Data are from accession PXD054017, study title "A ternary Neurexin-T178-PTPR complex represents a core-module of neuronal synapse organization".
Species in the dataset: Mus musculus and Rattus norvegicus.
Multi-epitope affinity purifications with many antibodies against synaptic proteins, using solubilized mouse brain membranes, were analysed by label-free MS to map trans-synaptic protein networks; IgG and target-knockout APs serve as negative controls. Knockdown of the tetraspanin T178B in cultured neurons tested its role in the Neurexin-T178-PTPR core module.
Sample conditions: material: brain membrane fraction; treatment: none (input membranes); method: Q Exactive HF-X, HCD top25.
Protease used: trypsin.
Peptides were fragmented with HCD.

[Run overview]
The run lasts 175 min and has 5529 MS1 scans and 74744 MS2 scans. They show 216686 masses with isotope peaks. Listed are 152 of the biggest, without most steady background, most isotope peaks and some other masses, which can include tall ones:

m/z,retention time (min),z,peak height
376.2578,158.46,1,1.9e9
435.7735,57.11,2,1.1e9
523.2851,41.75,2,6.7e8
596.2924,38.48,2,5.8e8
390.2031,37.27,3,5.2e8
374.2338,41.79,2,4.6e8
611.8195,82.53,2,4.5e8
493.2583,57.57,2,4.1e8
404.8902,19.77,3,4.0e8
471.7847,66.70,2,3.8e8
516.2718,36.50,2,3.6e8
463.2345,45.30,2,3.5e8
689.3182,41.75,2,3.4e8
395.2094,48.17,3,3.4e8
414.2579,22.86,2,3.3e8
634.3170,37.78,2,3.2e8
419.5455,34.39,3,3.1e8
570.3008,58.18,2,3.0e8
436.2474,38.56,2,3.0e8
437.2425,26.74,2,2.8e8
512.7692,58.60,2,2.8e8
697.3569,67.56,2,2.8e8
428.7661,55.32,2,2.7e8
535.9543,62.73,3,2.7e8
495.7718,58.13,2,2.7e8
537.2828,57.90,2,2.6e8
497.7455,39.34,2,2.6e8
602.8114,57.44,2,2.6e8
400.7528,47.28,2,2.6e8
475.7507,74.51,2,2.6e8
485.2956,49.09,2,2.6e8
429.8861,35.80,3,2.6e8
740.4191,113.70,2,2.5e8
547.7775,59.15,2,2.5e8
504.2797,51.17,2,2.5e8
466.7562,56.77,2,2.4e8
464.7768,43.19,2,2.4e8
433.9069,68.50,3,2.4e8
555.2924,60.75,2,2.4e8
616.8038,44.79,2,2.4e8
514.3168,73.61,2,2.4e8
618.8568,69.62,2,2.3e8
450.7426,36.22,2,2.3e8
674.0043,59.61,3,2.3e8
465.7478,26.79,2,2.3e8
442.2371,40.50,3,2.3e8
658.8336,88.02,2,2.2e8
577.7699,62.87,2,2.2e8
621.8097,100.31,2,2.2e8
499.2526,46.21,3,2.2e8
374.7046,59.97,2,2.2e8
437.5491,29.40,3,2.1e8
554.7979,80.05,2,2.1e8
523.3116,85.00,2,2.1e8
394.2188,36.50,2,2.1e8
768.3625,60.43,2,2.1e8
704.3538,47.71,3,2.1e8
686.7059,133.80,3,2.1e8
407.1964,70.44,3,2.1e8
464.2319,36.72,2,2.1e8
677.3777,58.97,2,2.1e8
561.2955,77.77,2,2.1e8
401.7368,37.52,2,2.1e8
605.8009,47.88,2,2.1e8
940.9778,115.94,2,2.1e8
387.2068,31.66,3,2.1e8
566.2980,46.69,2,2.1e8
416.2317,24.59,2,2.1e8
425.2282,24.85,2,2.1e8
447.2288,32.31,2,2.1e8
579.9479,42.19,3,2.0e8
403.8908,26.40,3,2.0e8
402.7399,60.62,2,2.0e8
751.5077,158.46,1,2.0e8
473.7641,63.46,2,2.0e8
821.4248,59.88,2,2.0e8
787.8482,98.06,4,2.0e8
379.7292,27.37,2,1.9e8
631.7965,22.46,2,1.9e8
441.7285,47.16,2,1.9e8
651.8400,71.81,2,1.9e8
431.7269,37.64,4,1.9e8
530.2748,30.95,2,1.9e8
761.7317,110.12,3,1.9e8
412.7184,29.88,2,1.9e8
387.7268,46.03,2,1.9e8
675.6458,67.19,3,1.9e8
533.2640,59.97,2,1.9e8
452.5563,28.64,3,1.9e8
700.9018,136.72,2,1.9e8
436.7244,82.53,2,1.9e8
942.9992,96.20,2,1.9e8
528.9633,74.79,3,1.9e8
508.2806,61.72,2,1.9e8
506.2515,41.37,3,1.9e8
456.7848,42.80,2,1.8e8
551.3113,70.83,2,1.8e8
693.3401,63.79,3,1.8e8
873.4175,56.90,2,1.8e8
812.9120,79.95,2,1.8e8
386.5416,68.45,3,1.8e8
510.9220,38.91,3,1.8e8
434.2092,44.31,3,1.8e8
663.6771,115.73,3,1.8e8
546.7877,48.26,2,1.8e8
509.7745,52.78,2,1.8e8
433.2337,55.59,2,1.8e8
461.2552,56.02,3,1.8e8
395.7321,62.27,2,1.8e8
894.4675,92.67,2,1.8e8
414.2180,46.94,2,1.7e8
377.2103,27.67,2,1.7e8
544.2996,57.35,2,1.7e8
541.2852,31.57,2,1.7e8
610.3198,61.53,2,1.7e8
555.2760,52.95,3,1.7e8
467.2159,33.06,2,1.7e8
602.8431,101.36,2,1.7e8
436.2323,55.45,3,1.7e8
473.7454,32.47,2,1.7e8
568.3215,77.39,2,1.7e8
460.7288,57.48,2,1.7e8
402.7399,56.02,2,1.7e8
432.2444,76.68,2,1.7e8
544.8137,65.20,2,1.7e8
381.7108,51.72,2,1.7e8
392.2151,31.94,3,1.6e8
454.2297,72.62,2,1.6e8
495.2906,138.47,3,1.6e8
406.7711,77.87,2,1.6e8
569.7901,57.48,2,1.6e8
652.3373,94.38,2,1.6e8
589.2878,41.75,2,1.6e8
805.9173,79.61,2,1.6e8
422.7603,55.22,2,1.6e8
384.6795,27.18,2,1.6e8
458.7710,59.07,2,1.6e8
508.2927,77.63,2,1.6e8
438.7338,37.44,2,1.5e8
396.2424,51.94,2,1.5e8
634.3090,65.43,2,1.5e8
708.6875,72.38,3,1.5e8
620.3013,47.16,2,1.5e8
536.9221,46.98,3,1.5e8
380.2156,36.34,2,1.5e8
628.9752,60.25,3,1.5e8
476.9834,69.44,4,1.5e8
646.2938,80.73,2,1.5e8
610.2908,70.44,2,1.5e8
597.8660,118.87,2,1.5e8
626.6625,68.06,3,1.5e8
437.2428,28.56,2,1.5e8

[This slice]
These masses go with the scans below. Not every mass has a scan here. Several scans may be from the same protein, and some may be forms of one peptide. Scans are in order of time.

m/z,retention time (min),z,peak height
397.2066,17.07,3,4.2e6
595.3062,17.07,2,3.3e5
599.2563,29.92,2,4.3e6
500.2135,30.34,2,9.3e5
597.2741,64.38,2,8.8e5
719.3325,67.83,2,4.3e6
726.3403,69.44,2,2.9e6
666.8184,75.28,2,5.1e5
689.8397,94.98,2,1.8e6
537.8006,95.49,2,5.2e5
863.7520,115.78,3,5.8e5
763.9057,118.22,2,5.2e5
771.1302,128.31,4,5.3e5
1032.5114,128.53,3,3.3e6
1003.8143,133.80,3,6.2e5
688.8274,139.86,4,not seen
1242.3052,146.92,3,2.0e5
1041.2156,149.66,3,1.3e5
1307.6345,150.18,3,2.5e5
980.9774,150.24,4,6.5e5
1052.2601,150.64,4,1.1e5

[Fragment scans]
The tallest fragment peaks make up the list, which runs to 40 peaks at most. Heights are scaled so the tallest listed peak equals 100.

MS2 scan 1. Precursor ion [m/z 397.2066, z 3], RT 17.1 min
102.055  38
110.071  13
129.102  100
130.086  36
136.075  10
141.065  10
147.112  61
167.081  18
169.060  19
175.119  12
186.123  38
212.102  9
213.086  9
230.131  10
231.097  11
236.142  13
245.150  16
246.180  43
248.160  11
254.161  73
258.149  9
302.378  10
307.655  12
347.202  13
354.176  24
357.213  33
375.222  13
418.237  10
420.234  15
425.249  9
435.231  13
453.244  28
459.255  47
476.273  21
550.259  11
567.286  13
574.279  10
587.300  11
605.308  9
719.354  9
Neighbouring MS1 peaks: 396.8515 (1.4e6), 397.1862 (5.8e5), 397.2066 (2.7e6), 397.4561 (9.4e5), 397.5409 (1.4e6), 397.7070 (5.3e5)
Shortlist: {"EGGKVNETEVK": "99%"}
Source protein: Microtubule-associated protein 2 (Map2, P20357)
Fragment assignments: [(147.112, "y1"), (246.180, "y2"), (375.222, "y3"), (476.273, "y4"), (605.308, "y5"), (719.354, "y6"), (129.102, "y1-18"), (130.086, "y1-17"), (357.213, "y3-18"), (587.300, "y5-18"), (169.060, "b2-18"), (354.176, "b4-18"), (453.244, "b5-18"), (567.286, "b6-18"), (102.055, "a1"), (186.123, "internal GK"), (213.086, "internal ET-18"), (231.097, "internal ET")]

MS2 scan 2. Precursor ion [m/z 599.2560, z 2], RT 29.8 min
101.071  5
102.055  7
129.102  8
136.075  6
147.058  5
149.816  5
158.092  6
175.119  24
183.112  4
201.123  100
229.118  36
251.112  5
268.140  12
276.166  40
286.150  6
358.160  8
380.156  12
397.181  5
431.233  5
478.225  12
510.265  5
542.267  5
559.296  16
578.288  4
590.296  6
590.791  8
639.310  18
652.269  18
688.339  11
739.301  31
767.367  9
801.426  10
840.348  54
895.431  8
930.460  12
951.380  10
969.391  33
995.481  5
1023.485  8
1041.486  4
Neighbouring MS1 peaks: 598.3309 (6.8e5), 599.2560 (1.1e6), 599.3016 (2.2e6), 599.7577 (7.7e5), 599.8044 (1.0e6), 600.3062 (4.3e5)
Shortlist: {"DLETSC[+71.0371]SDTR": "90%"}
Source protein: Dynactin subunit 1 (Dctn1, O08788)
Fragment assignments: [(175.119, "y1"), (276.166, "y2"), (478.225, "y4"), (652.269, "y5"), (739.301, "y6"), (840.348, "y7"), (969.391, "y8"), (229.118, "b2"), (358.160, "b3"), (158.092, "y1-17"), (951.380, "y8-18"), (201.123, "a2"), (102.055, "imm. E")]

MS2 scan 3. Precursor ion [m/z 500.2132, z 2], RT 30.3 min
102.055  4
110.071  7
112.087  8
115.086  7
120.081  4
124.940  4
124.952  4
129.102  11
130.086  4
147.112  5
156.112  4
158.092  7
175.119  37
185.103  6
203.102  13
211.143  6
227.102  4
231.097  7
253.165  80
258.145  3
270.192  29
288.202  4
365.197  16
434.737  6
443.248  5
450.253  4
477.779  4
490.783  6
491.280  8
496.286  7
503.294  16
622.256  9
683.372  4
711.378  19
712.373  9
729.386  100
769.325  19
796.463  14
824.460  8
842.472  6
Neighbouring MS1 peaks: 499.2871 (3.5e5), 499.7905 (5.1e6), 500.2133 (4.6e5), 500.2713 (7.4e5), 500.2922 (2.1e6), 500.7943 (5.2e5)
Shortlist: unknown

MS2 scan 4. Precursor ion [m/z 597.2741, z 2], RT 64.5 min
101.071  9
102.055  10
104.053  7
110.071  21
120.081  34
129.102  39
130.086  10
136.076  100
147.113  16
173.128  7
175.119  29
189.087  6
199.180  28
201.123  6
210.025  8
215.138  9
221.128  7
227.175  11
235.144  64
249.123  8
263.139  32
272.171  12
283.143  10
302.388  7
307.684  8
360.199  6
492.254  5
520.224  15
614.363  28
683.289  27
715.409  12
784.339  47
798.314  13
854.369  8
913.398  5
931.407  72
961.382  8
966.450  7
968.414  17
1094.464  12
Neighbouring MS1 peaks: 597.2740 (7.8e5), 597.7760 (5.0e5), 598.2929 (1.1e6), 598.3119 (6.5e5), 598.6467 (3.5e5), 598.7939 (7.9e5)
Shortlist: {"VYFTYC[+57.0215]GQR": "99%"}
Source protein: HECT domain E3 ubiquitin protein ligase 4 (Hectd4, E9Q2E4)
Fragment assignments: [(175.119, "y1"), (360.199, "y3"), (520.224, "y4"), (683.289, "y5"), (784.339, "y6"), (931.407, "y7"), (1094.464, "y8"), (263.139, "b2"), (913.398, "y7-18"), (235.144, "a2"), (221.128, "internal FT-28"), (249.123, "internal FT"), (101.071, "imm. Q"), (120.081, "imm. F"), (136.076, "imm. Y")]

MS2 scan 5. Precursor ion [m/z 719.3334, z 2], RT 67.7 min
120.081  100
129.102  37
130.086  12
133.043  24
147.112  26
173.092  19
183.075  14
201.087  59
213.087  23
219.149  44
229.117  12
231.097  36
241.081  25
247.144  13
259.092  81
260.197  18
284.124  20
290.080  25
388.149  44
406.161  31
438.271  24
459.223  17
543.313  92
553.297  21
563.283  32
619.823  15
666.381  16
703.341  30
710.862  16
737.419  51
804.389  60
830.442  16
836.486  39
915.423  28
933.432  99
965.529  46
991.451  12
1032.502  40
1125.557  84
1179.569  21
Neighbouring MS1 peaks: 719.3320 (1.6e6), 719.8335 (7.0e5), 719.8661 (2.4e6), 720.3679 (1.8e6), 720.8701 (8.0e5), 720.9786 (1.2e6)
Shortlist: {"EEFVETC[+57.0215]PGELK": "99%"}
Source protein: Microtubule-associated protein 2 (Map2, P20357)
Fragment assignments: [(147.112, "y1"), (260.197, "y2"), (543.313, "y5"), (703.341, "y6"), (804.389, "y7"), (933.432, "y8"), (1032.502, "y9"), (1179.569, "y10"), (259.092, "b2"), (406.161, "b3"), (129.102, "y1-18"), (130.086, "y1-17"), (915.423, "y8-18"), (241.081, "b2-18"), (388.149, "b3-18"), (231.097, "a2"), (219.149, "internal FV-28"), (229.117, "internal VE"), (247.144, "internal FV"), (284.124, "internal PGE"), (120.081, "imm. F"), (133.043, "imm. C(cam)")]
Looks chimeric with: EAIC[+57.0215]EVALDYKK/2 at m/z 719.87, with b2 201.087, y3 438.271, y4 553.297, y5 666.381, y6 737.419, y7 836.486, y8 965.529, y9 1125.557

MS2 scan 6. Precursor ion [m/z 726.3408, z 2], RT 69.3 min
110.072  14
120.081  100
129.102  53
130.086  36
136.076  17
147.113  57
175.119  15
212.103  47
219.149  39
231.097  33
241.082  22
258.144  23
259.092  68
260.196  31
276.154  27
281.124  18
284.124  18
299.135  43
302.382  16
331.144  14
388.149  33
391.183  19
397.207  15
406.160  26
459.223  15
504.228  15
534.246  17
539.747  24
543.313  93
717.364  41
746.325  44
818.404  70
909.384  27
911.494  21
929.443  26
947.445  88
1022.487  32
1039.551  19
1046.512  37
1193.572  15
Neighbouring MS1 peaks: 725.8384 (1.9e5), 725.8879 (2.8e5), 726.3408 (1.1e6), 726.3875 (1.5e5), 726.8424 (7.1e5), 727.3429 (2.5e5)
Compared with scan 5, the neutral mass is about 14.01 Da heavier. Shared peaks include that scan's b2, b3, y1, y2 and y5. Shifted by that mass: scan 5's y6 to 717.364, y7 to 818.404, y8 to 947.445, y9 to 1046.512, y10 to 1193.572.
Shortlist: {"EEFVETC[+71.0371]PGELK": "90%"}
Source protein: Microtubule-associated protein 2 (Map2, P20357)
Fragment assignments: [(147.113, "y1"), (260.196, "y2"), (543.313, "y5"), (717.364, "y6"), (818.404, "y7"), (947.445, "y8"), (1046.512, "y9"), (1193.572, "y10"), (259.092, "b2"), (406.160, "b3"), (129.102, "y1-18"), (130.086, "y1-17"), (929.443, "y8-18"), (241.082, "b2-18"), (388.149, "b3-18"), (231.097, "a2"), (284.124, "internal PGE"), (397.207, "internal PGEL"), (120.081, "imm. F")]

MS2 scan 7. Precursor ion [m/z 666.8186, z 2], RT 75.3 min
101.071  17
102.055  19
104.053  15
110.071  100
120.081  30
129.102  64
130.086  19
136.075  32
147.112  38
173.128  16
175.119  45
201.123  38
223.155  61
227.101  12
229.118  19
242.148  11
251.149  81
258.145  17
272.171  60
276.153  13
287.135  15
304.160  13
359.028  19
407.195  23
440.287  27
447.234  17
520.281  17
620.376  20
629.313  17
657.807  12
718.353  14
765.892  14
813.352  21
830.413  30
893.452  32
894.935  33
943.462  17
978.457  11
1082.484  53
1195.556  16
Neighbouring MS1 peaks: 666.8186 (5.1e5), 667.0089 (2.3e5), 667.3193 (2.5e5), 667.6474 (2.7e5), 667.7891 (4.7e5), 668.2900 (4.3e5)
Shortlist: {"HLSSIC[+57.0215]DIMEK": "99%"}
Source protein: HECT domain E3 ubiquitin protein ligase 4 (Hectd4, E9Q2E4)
Fragment assignments: [(147.112, "y1"), (276.153, "y2"), (407.195, "y3"), (520.281, "y4"), (1082.484, "y9"), (1195.556, "y10"), (251.149, "b2"), (813.352, "b7"), (129.102, "y1-18"), (130.086, "y1-17"), (258.145, "y2-18"), (223.155, "a2"), (657.807, "parent-18^2+"), (173.128, "internal LS-28"), (201.123, "internal LS"), (229.118, "internal DI"), (102.055, "imm. E"), (104.053, "imm. M"), (110.071, "imm. H")]

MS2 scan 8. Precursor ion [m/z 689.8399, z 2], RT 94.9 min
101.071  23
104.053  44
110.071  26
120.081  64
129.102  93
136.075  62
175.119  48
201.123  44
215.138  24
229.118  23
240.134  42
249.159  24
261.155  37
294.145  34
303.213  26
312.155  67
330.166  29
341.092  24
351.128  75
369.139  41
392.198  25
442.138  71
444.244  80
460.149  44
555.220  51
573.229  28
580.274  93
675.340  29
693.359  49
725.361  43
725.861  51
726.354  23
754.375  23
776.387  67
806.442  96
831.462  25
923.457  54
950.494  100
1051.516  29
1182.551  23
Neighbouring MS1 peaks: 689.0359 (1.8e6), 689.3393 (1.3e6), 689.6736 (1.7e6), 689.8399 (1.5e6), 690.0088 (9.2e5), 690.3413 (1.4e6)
Shortlist: {"[-17.0265]-QSC[+57.0215]TILISTMNK": "99%"}
Source protein: Dynactin subunit 1 (Dctn1, O08788)
Fragment assignments: [(261.155, "y2"), (392.198, "y3"), (580.274, "y5"), (693.359, "y6"), (806.442, "y7"), (460.149, "b4"), (573.229, "b5"), (129.102, "y1-18"), (341.092, "b3-18"), (442.138, "b4-18"), (555.220, "b5-18"), (101.071, "imm. Q"), (104.053, "imm. M")]

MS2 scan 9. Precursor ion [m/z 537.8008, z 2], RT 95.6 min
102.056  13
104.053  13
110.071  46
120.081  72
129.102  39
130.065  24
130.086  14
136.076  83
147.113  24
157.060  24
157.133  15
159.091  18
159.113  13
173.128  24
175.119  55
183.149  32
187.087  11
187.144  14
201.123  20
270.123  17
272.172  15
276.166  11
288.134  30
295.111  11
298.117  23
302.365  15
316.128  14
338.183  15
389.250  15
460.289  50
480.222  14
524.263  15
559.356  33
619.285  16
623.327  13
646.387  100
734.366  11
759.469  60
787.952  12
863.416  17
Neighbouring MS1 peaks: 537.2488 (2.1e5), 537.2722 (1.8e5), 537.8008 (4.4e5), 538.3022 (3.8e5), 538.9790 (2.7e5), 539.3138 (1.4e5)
Shortlist: {"EWLSVAITR": "99%"}
Source protein: HECT domain E3 ubiquitin protein ligase 4 (Hectd4, E9Q2E4)
Fragment assignments: [(175.119, "y1"), (276.166, "y2"), (389.250, "y3"), (460.289, "y4"), (559.356, "y5"), (646.387, "y6"), (759.469, "y7"), (316.128, "b2"), (298.117, "b2-18"), (102.056, "a1"), (288.134, "a2"), (159.091, "imm. W")]

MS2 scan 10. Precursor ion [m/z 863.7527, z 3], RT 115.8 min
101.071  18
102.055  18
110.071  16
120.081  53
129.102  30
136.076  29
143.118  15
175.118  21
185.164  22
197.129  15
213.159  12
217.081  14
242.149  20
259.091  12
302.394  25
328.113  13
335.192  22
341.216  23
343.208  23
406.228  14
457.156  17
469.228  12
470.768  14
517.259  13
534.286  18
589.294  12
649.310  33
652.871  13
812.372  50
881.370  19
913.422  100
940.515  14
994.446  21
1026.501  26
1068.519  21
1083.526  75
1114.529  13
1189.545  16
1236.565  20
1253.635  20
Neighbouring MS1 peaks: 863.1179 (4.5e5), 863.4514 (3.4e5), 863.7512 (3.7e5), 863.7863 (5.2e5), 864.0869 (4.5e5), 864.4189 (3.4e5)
Shortlist: {"ESEEMGGKVELFGLGITYDQASTK": "90%"}
Source protein: Microtubule-associated protein 2 (Map2, P20357)
Fragment assignments: [(335.192, "y3"), (406.228, "y4"), (534.286, "y5"), (649.310, "y6"), (812.372, "y7"), (913.422, "y8"), (1026.501, "y9"), (1083.526, "y10"), (1253.635, "y12"), (217.081, "b2"), (1189.545, "b11"), (129.102, "y1-18"), (517.259, "y5-17"), (328.113, "b3-18"), (457.156, "b4-18"), (102.055, "a1"), (259.091, "internal EE"), (341.216, "internal GLGI"), (101.071, "imm. Q"), (120.081, "imm. F"), (136.076, "imm. Y")]

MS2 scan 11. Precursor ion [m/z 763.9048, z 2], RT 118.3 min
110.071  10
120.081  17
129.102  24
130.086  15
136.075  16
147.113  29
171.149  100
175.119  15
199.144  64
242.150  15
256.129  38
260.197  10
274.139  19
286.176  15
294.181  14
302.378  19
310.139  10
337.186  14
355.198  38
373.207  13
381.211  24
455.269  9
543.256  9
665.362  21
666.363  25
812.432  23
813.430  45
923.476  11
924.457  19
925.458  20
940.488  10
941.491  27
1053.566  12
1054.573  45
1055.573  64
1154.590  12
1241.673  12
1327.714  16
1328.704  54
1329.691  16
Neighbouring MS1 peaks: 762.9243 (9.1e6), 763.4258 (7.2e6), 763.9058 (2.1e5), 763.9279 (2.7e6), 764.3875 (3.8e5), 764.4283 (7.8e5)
Shortlist: {"[-17.0265]-QTPMYAHSIAALLK": "60%"}
Source protein: HECT domain E3 ubiquitin protein ligase 4 (Hectd4, E9Q2E4), if the peptide is right
Fragment assignments: [(147.113, "y1"), (260.197, "y2"), (310.139, "b3"), (129.102, "y1-18"), (130.086, "y1-17"), (110.071, "imm. H"), (136.075, "imm. Y")]
Looks chimeric with: VVSSVLQFGNISFK/2 at m/z 762.92, with b2 199.144, b3 286.176, y2 294.181, b4 373.207, y3 381.211, y6 665.362, y7 812.432, y8 940.488, y9 1053.566

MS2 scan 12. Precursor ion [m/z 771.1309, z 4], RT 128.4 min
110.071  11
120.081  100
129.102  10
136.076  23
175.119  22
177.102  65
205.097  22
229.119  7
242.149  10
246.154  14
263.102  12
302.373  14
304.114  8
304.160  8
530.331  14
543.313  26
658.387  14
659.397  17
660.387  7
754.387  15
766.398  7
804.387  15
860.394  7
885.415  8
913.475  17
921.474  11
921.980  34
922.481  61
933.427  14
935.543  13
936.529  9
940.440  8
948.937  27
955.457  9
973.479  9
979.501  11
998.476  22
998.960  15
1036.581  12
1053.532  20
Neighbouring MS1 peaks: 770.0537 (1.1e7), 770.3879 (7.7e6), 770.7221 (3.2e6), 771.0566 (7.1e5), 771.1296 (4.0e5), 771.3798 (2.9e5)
Against scan 5, the neutral mass is about 1643.84 Da heavier. Recurring here: that scan's y5, y7 and y8.
Shortlist: {"SDTLQISDLLVSESREEFVETC[+57.0215]PGELK": "90%"}
Source protein: Microtubule-associated protein 2 (Map2, P20357)
Fragment assignments: [(543.313, "y5"), (804.387, "y7"), (933.427, "y8"), (948.937, "y16^2+"), (998.476, "y17^2+"), (304.114, "b3"), (860.394, "b8"), (973.479, "b9"), (129.102, "y1-18"), (940.440, "y16-17^2+"), (955.457, "b9-18"), (120.081, "imm. F")]

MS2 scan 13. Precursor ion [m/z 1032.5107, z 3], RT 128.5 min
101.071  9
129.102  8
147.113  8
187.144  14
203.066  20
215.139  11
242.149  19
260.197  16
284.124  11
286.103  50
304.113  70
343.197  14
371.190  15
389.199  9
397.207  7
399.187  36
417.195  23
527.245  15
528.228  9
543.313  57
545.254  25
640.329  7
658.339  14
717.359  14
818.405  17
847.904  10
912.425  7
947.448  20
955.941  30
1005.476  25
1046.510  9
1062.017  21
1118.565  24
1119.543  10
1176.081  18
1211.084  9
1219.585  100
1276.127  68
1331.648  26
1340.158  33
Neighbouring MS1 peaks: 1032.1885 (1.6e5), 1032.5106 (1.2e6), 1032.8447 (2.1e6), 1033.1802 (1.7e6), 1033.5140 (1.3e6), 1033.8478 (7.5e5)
Relative to scan 12, this peptide measures about 14.02 Da heavier. Shared peaks include that scan's b3 and y5. Moved by the same mass, divided by the ion's charge: that scan's y7 to 818.405, y8 to 947.448, y16^2+ to 955.941, y17^2+ to 1005.476.
Shortlist: {"SDTLQISDLLVSESREEFVETC[+71.0371]PGELK": "75%"}
Source protein: Microtubule-associated protein 2 (Map2, P20357), if the peptide is right
Fragment assignments: [(147.113, "y1"), (260.197, "y2"), (543.313, "y5"), (717.359, "y6"), (818.405, "y7"), (947.448, "y8"), (1046.510, "y9"), (847.904, "y14^2+"), (912.425, "y15^2+"), (955.941, "y16^2+"), (1005.476, "y17^2+"), (1062.017, "y18^2+"), (1118.565, "y19^2+"), (1176.081, "y20^2+"), (1219.585, "y21^2+"), (1276.127, "y22^2+"), (1340.158, "y23^2+"), (203.066, "b2"), (304.113, "b3"), (417.195, "b4"), (545.254, "b5"), (658.339, "b6"), (129.102, "y1-18"), (1211.084, "y21-17^2+"), (1331.648, "y23-17^2+"), (286.103, "b3-18"), (399.187, "b4-18"), (527.245, "b5-18"), (528.228, "b5-17"), (640.329, "b6-18"), (389.199, "a4"), (187.144, "internal TL-28"), (215.139, "internal TL"), (242.149, "internal LQ"), (284.124, "internal PGE"), (343.197, "internal TLQ"), (397.207, "internal PGEL"), (101.071, "imm. Q")]

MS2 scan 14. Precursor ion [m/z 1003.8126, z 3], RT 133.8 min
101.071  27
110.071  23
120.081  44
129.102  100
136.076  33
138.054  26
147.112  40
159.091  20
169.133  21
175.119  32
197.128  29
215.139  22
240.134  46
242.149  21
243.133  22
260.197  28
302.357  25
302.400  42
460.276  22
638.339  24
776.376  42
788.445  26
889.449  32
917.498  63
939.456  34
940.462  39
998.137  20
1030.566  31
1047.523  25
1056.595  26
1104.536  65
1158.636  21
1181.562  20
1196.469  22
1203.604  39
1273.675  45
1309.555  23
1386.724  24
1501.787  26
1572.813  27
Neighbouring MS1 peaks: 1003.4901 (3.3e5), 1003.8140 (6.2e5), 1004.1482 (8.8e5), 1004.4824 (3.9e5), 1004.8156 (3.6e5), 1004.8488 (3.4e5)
Shortlist: {"EKDFEETMDALQADIDQLEAEKAELK": "99%"}
Source protein: Dynactin subunit 1 (Dctn1, O08788)
Fragment assignments: [(147.112, "y1"), (260.197, "y2"), (460.276, "y4"), (788.445, "y7"), (917.498, "y8"), (1030.566, "y9"), (1158.636, "y10"), (1273.675, "y11"), (1386.724, "y12"), (1501.787, "y13"), (1572.813, "y14"), (1196.469, "b10"), (1309.555, "b11"), (129.102, "y1-18"), (240.134, "b2-18"), (998.137, "parent-17^3+"), (101.071, "imm. Q"), (120.081, "imm. F")]

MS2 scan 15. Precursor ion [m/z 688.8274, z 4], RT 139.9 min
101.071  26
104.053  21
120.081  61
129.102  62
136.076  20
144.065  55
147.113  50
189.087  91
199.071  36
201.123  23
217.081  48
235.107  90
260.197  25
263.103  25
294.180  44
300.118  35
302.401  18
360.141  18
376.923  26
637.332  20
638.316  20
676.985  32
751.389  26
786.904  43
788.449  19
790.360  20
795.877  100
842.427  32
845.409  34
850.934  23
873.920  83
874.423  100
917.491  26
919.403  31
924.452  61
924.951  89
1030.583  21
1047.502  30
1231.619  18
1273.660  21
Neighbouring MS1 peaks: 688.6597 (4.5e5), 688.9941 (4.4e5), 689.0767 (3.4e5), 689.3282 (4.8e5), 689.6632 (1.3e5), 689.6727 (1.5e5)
Compared with scan 14, this peptide measures about 257.14 Da lighter. Recurring here: that scan's y1, y2, y7, y8, y9 and y11.
Shortlist: {"DFEETMDALQADIDQLEAEKAELK": "90%"}
Source protein: Dynactin subunit 1 (Dctn1, O08788)
Fragment assignments: [(147.113, "y1"), (260.197, "y2"), (788.449, "y7"), (917.491, "y8"), (1030.583, "y9"), (1273.660, "y11"), (637.332, "y11^2+"), (751.389, "y13^2+"), (786.904, "y14^2+"), (850.934, "y15^2+"), (263.103, "b2"), (129.102, "y1-18"), (842.427, "y15-17^2+"), (235.107, "a2"), (360.141, "internal EET"), (101.071, "imm. Q"), (104.053, "imm. M"), (120.081, "imm. F")]

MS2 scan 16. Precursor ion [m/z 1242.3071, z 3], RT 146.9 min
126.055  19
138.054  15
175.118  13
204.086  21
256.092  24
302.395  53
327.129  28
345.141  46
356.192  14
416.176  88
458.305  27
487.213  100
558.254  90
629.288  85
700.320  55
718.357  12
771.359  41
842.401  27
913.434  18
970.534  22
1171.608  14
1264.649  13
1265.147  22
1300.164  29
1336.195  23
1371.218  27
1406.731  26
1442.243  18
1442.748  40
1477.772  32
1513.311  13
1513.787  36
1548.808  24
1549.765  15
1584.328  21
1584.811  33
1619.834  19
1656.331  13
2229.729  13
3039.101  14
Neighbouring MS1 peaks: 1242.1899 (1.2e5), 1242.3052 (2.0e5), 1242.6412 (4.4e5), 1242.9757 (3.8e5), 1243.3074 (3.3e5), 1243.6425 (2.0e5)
Shortlist: {"[+42.0106]-GSSAAAAAAAAAAAAAADSAQWLSVKEETIFLHDGLIR": "90%"}
Source protein: HECT domain E3 ubiquitin protein ligase 4 (Hectd4, E9Q2E4)
Fragment assignments: [(175.118, "y1"), (458.305, "y4"), (970.534, "y8"), (1442.748, "y12"), (1171.608, "y20^2+"), (1264.649, "y22^2+"), (1300.164, "y23^2+"), (1371.218, "y25^2+"), (1406.731, "y26^2+"), (1442.243, "y27^2+"), (1477.772, "y28^2+"), (1513.311, "y29^2+"), (1548.808, "y30^2+"), (1584.328, "y31^2+"), (1619.834, "y32^2+"), (345.141, "b4"), (416.176, "b5"), (487.213, "b6"), (558.254, "b7"), (629.288, "b8"), (700.320, "b9"), (771.359, "b10"), (842.401, "b11"), (913.434, "b12"), (256.092, "b3-18"), (327.129, "b4-18"), (1265.147, "y22^2+ iso1"), (1584.811, "y31^2+ iso1")]

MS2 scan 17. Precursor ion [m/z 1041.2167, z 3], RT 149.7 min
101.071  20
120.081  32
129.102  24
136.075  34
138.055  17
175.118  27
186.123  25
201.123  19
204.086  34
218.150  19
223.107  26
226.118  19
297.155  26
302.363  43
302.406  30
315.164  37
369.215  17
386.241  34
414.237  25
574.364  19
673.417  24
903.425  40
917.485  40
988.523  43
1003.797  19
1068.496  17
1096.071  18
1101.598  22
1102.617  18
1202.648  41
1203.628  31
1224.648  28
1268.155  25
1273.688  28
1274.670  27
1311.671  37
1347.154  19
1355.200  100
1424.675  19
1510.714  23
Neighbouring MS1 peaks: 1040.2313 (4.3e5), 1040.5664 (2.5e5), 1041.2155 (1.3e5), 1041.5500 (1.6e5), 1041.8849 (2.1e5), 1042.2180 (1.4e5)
Shortlist: {"LSNVSSSGSINLLESPQLATLAEDVTAALAK + a sodium ion in place of a proton (+21.982 Da) (site open)": "40%"}
Source protein: Microtubule-associated protein 2 (Map2, P20357), if the peptide is right
Fragment assignments: [(218.150, "y2"), (574.364, "y6"), (673.417, "y7"), (917.485, "y9"), (988.523, "y10"), (1101.598, "y11"), (1202.648, "y12"), (1273.688, "y13"), (201.123, "b2"), (315.164, "b3"), (414.237, "b4"), (1510.714, "b15"), (129.102, "y1-18"), (297.155, "b3-18"), (386.241, "a4"), (101.071, "imm. Q"), (1102.617, "y11 iso1"), (1274.670, "y13 iso1")]

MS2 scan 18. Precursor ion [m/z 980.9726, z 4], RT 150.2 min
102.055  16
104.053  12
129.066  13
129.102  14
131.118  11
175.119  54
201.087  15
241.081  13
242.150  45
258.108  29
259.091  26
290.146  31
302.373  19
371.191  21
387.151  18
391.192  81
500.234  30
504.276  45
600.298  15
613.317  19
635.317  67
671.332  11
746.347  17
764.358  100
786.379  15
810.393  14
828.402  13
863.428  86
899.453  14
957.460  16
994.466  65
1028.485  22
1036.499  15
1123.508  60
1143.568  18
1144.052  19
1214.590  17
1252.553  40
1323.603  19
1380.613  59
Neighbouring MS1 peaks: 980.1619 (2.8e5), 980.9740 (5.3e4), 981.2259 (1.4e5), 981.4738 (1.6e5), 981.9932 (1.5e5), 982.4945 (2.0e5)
Shortlist: {"LQEELSQAESTIDELKEQVDAALGAEEMVEMLTDR": "99%"}
Source protein: Dynactin subunit 1 (Dctn1, O08788)
Fragment assignments: [(175.119, "y1"), (290.146, "y2"), (391.192, "y3"), (504.276, "y4"), (635.317, "y5"), (764.358, "y6"), (863.428, "y7"), (994.466, "y8"), (1123.508, "y9"), (1252.553, "y10"), (1323.603, "y11"), (1380.613, "y12"), (242.150, "b2"), (371.191, "b3"), (500.234, "b4"), (613.317, "b5"), (828.402, "b7"), (899.453, "b8"), (1028.485, "b9"), (1036.499, "b18^2+"), (1214.590, "b22^2+"), (746.347, "y6-18"), (810.393, "b7-18"), (129.066, "internal GA"), (201.087, "internal AE"), (241.081, "internal EE-18"), (258.108, "internal QE"), (259.091, "internal EE"), (387.151, "internal QEE"), (102.055, "imm. E"), (104.053, "imm. M")]

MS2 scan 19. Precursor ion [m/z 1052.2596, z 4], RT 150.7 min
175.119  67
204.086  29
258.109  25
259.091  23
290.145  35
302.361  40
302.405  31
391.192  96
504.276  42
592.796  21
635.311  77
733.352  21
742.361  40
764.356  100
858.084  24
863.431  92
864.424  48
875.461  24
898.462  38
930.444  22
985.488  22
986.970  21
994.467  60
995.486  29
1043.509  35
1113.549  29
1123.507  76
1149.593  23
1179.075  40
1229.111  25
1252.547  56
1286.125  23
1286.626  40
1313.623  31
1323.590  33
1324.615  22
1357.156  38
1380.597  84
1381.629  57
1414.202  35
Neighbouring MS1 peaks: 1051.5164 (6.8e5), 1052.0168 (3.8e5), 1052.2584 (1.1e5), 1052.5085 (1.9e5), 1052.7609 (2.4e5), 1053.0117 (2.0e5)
Against scan 18, the neutral mass is about 285.15 Da heavier. Recurring here: scan 18's y5, y6, y7, y8, y9, y10, y11 and y12. Shifted by that mass, divided by the ion's charge: scan 18's b5 to 898.462 (b7 here), b7 to 1113.549 (b9 here), b9 to 1313.623 (b11 here), b18^2+ to 1179.075 (b20^2+ here), b22^2+ to 1357.156 (b24^2+ here).
Shortlist: {"ERLQEELSQAESTIDELKEQVDAALGAEEMVEMLTDR": "99%"}
Source protein: Dynactin subunit 1 (Dctn1, O08788)
Fragment assignments: [(175.119, "y1"), (290.145, "y2"), (391.192, "y3"), (504.276, "y4"), (635.311, "y5"), (764.356, "y6"), (863.431, "y7"), (994.467, "y8"), (1123.507, "y9"), (1252.547, "y10"), (1323.590, "y11"), (1380.597, "y12"), (898.462, "b7"), (985.488, "b8"), (1113.549, "b9"), (592.796, "b10^2+"), (1313.623, "b11"), (1179.075, "b20^2+"), (1286.125, "b22^2+"), (1357.156, "b24^2+"), (742.361, "b13-18^2+"), (258.109, "internal QE"), (259.091, "internal EE"), (864.424, "y7 iso1"), (995.486, "y8 iso1"), (1286.626, "b22^2+ iso1"), (1324.615, "y11 iso1")]

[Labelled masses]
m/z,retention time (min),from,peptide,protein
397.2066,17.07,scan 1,EGGKVNETEVK,Map2
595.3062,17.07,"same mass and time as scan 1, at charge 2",EGGKVNETEVK,Map2
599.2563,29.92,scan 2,DLETSC[+71.0371]SDTR,Dctn1
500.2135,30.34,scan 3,unknown,-
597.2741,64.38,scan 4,VYFTYC[+57.0215]GQR,Hectd4
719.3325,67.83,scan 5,EEFVETC[+57.0215]PGELK,Map2
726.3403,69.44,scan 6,EEFVETC[+71.0371]PGELK,Map2
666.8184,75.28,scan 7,HLSSIC[+57.0215]DIMEK,Hectd4
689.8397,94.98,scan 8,[-17.0265]-QSC[+57.0215]TILISTMNK,Dctn1
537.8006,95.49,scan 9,EWLSVAITR,Hectd4
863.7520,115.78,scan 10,ESEEMGGKVELFGLGITYDQASTK,Map2
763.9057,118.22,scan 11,[-17.0265]-QTPMYAHSIAALLK (uncertain),"Hectd4, if the peptide is right"
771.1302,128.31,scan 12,SDTLQISDLLVSESREEFVETC[+57.0215]PGELK,Map2
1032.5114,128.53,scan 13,SDTLQISDLLVSESREEFVETC[+71.0371]PGELK (uncertain),"Map2, if the peptide is right"
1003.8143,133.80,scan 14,EKDFEETMDALQADIDQLEAEKAELK,Dctn1
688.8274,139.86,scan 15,DFEETMDALQADIDQLEAEKAELK,Dctn1
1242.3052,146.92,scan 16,[+42.0106]-GSSAAAAAAAAAAAAAADSAQWLSVKEETIFLHDGLIR,Hectd4
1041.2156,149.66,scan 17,LSNVSSSGSINLLESPQLATLAEDVTAALAK with a sodium ion in place of a proton (+21.982 Da) (unlocalised) (only a guess),"Map2, if the peptide is right"
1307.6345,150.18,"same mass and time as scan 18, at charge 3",LQEELSQAESTIDELKEQVDAALGAEEMVEMLTDR,Dctn1
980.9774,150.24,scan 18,LQEELSQAESTIDELKEQVDAALGAEEMVEMLTDR,Dctn1
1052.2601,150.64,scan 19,ERLQEELSQAESTIDELKEQVDAALGAEEMVEMLTDR,Dctn1

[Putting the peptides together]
- Scans 1, 5, 6, 10 and 12: 4 peptides of Microtubule-associated protein 2 (Map2, P20357). These scans cover residues 981-1004, 1107-1117 and 1258-1284 of its 1828 residues. Scans 13 and 17 may belong here too.
- Scans 2, 8, 14, 15, 18 and 19: 6 peptides of Dynactin subunit 1 (Dctn1, O08788). These scans cover residues 410-446, 786-795, 891-902 and 1009-1034 of its 1281 residues.
- Scans 4, 7, 9 and 16: 4 peptides of HECT domain E3 ubiquitin protein ligase 4 (Hectd4, E9Q2E4). These scans cover residues 2-39, 700-710, 2515-2523 and 2957-2965 of its 4418 residues. Scan 11 may belong here too.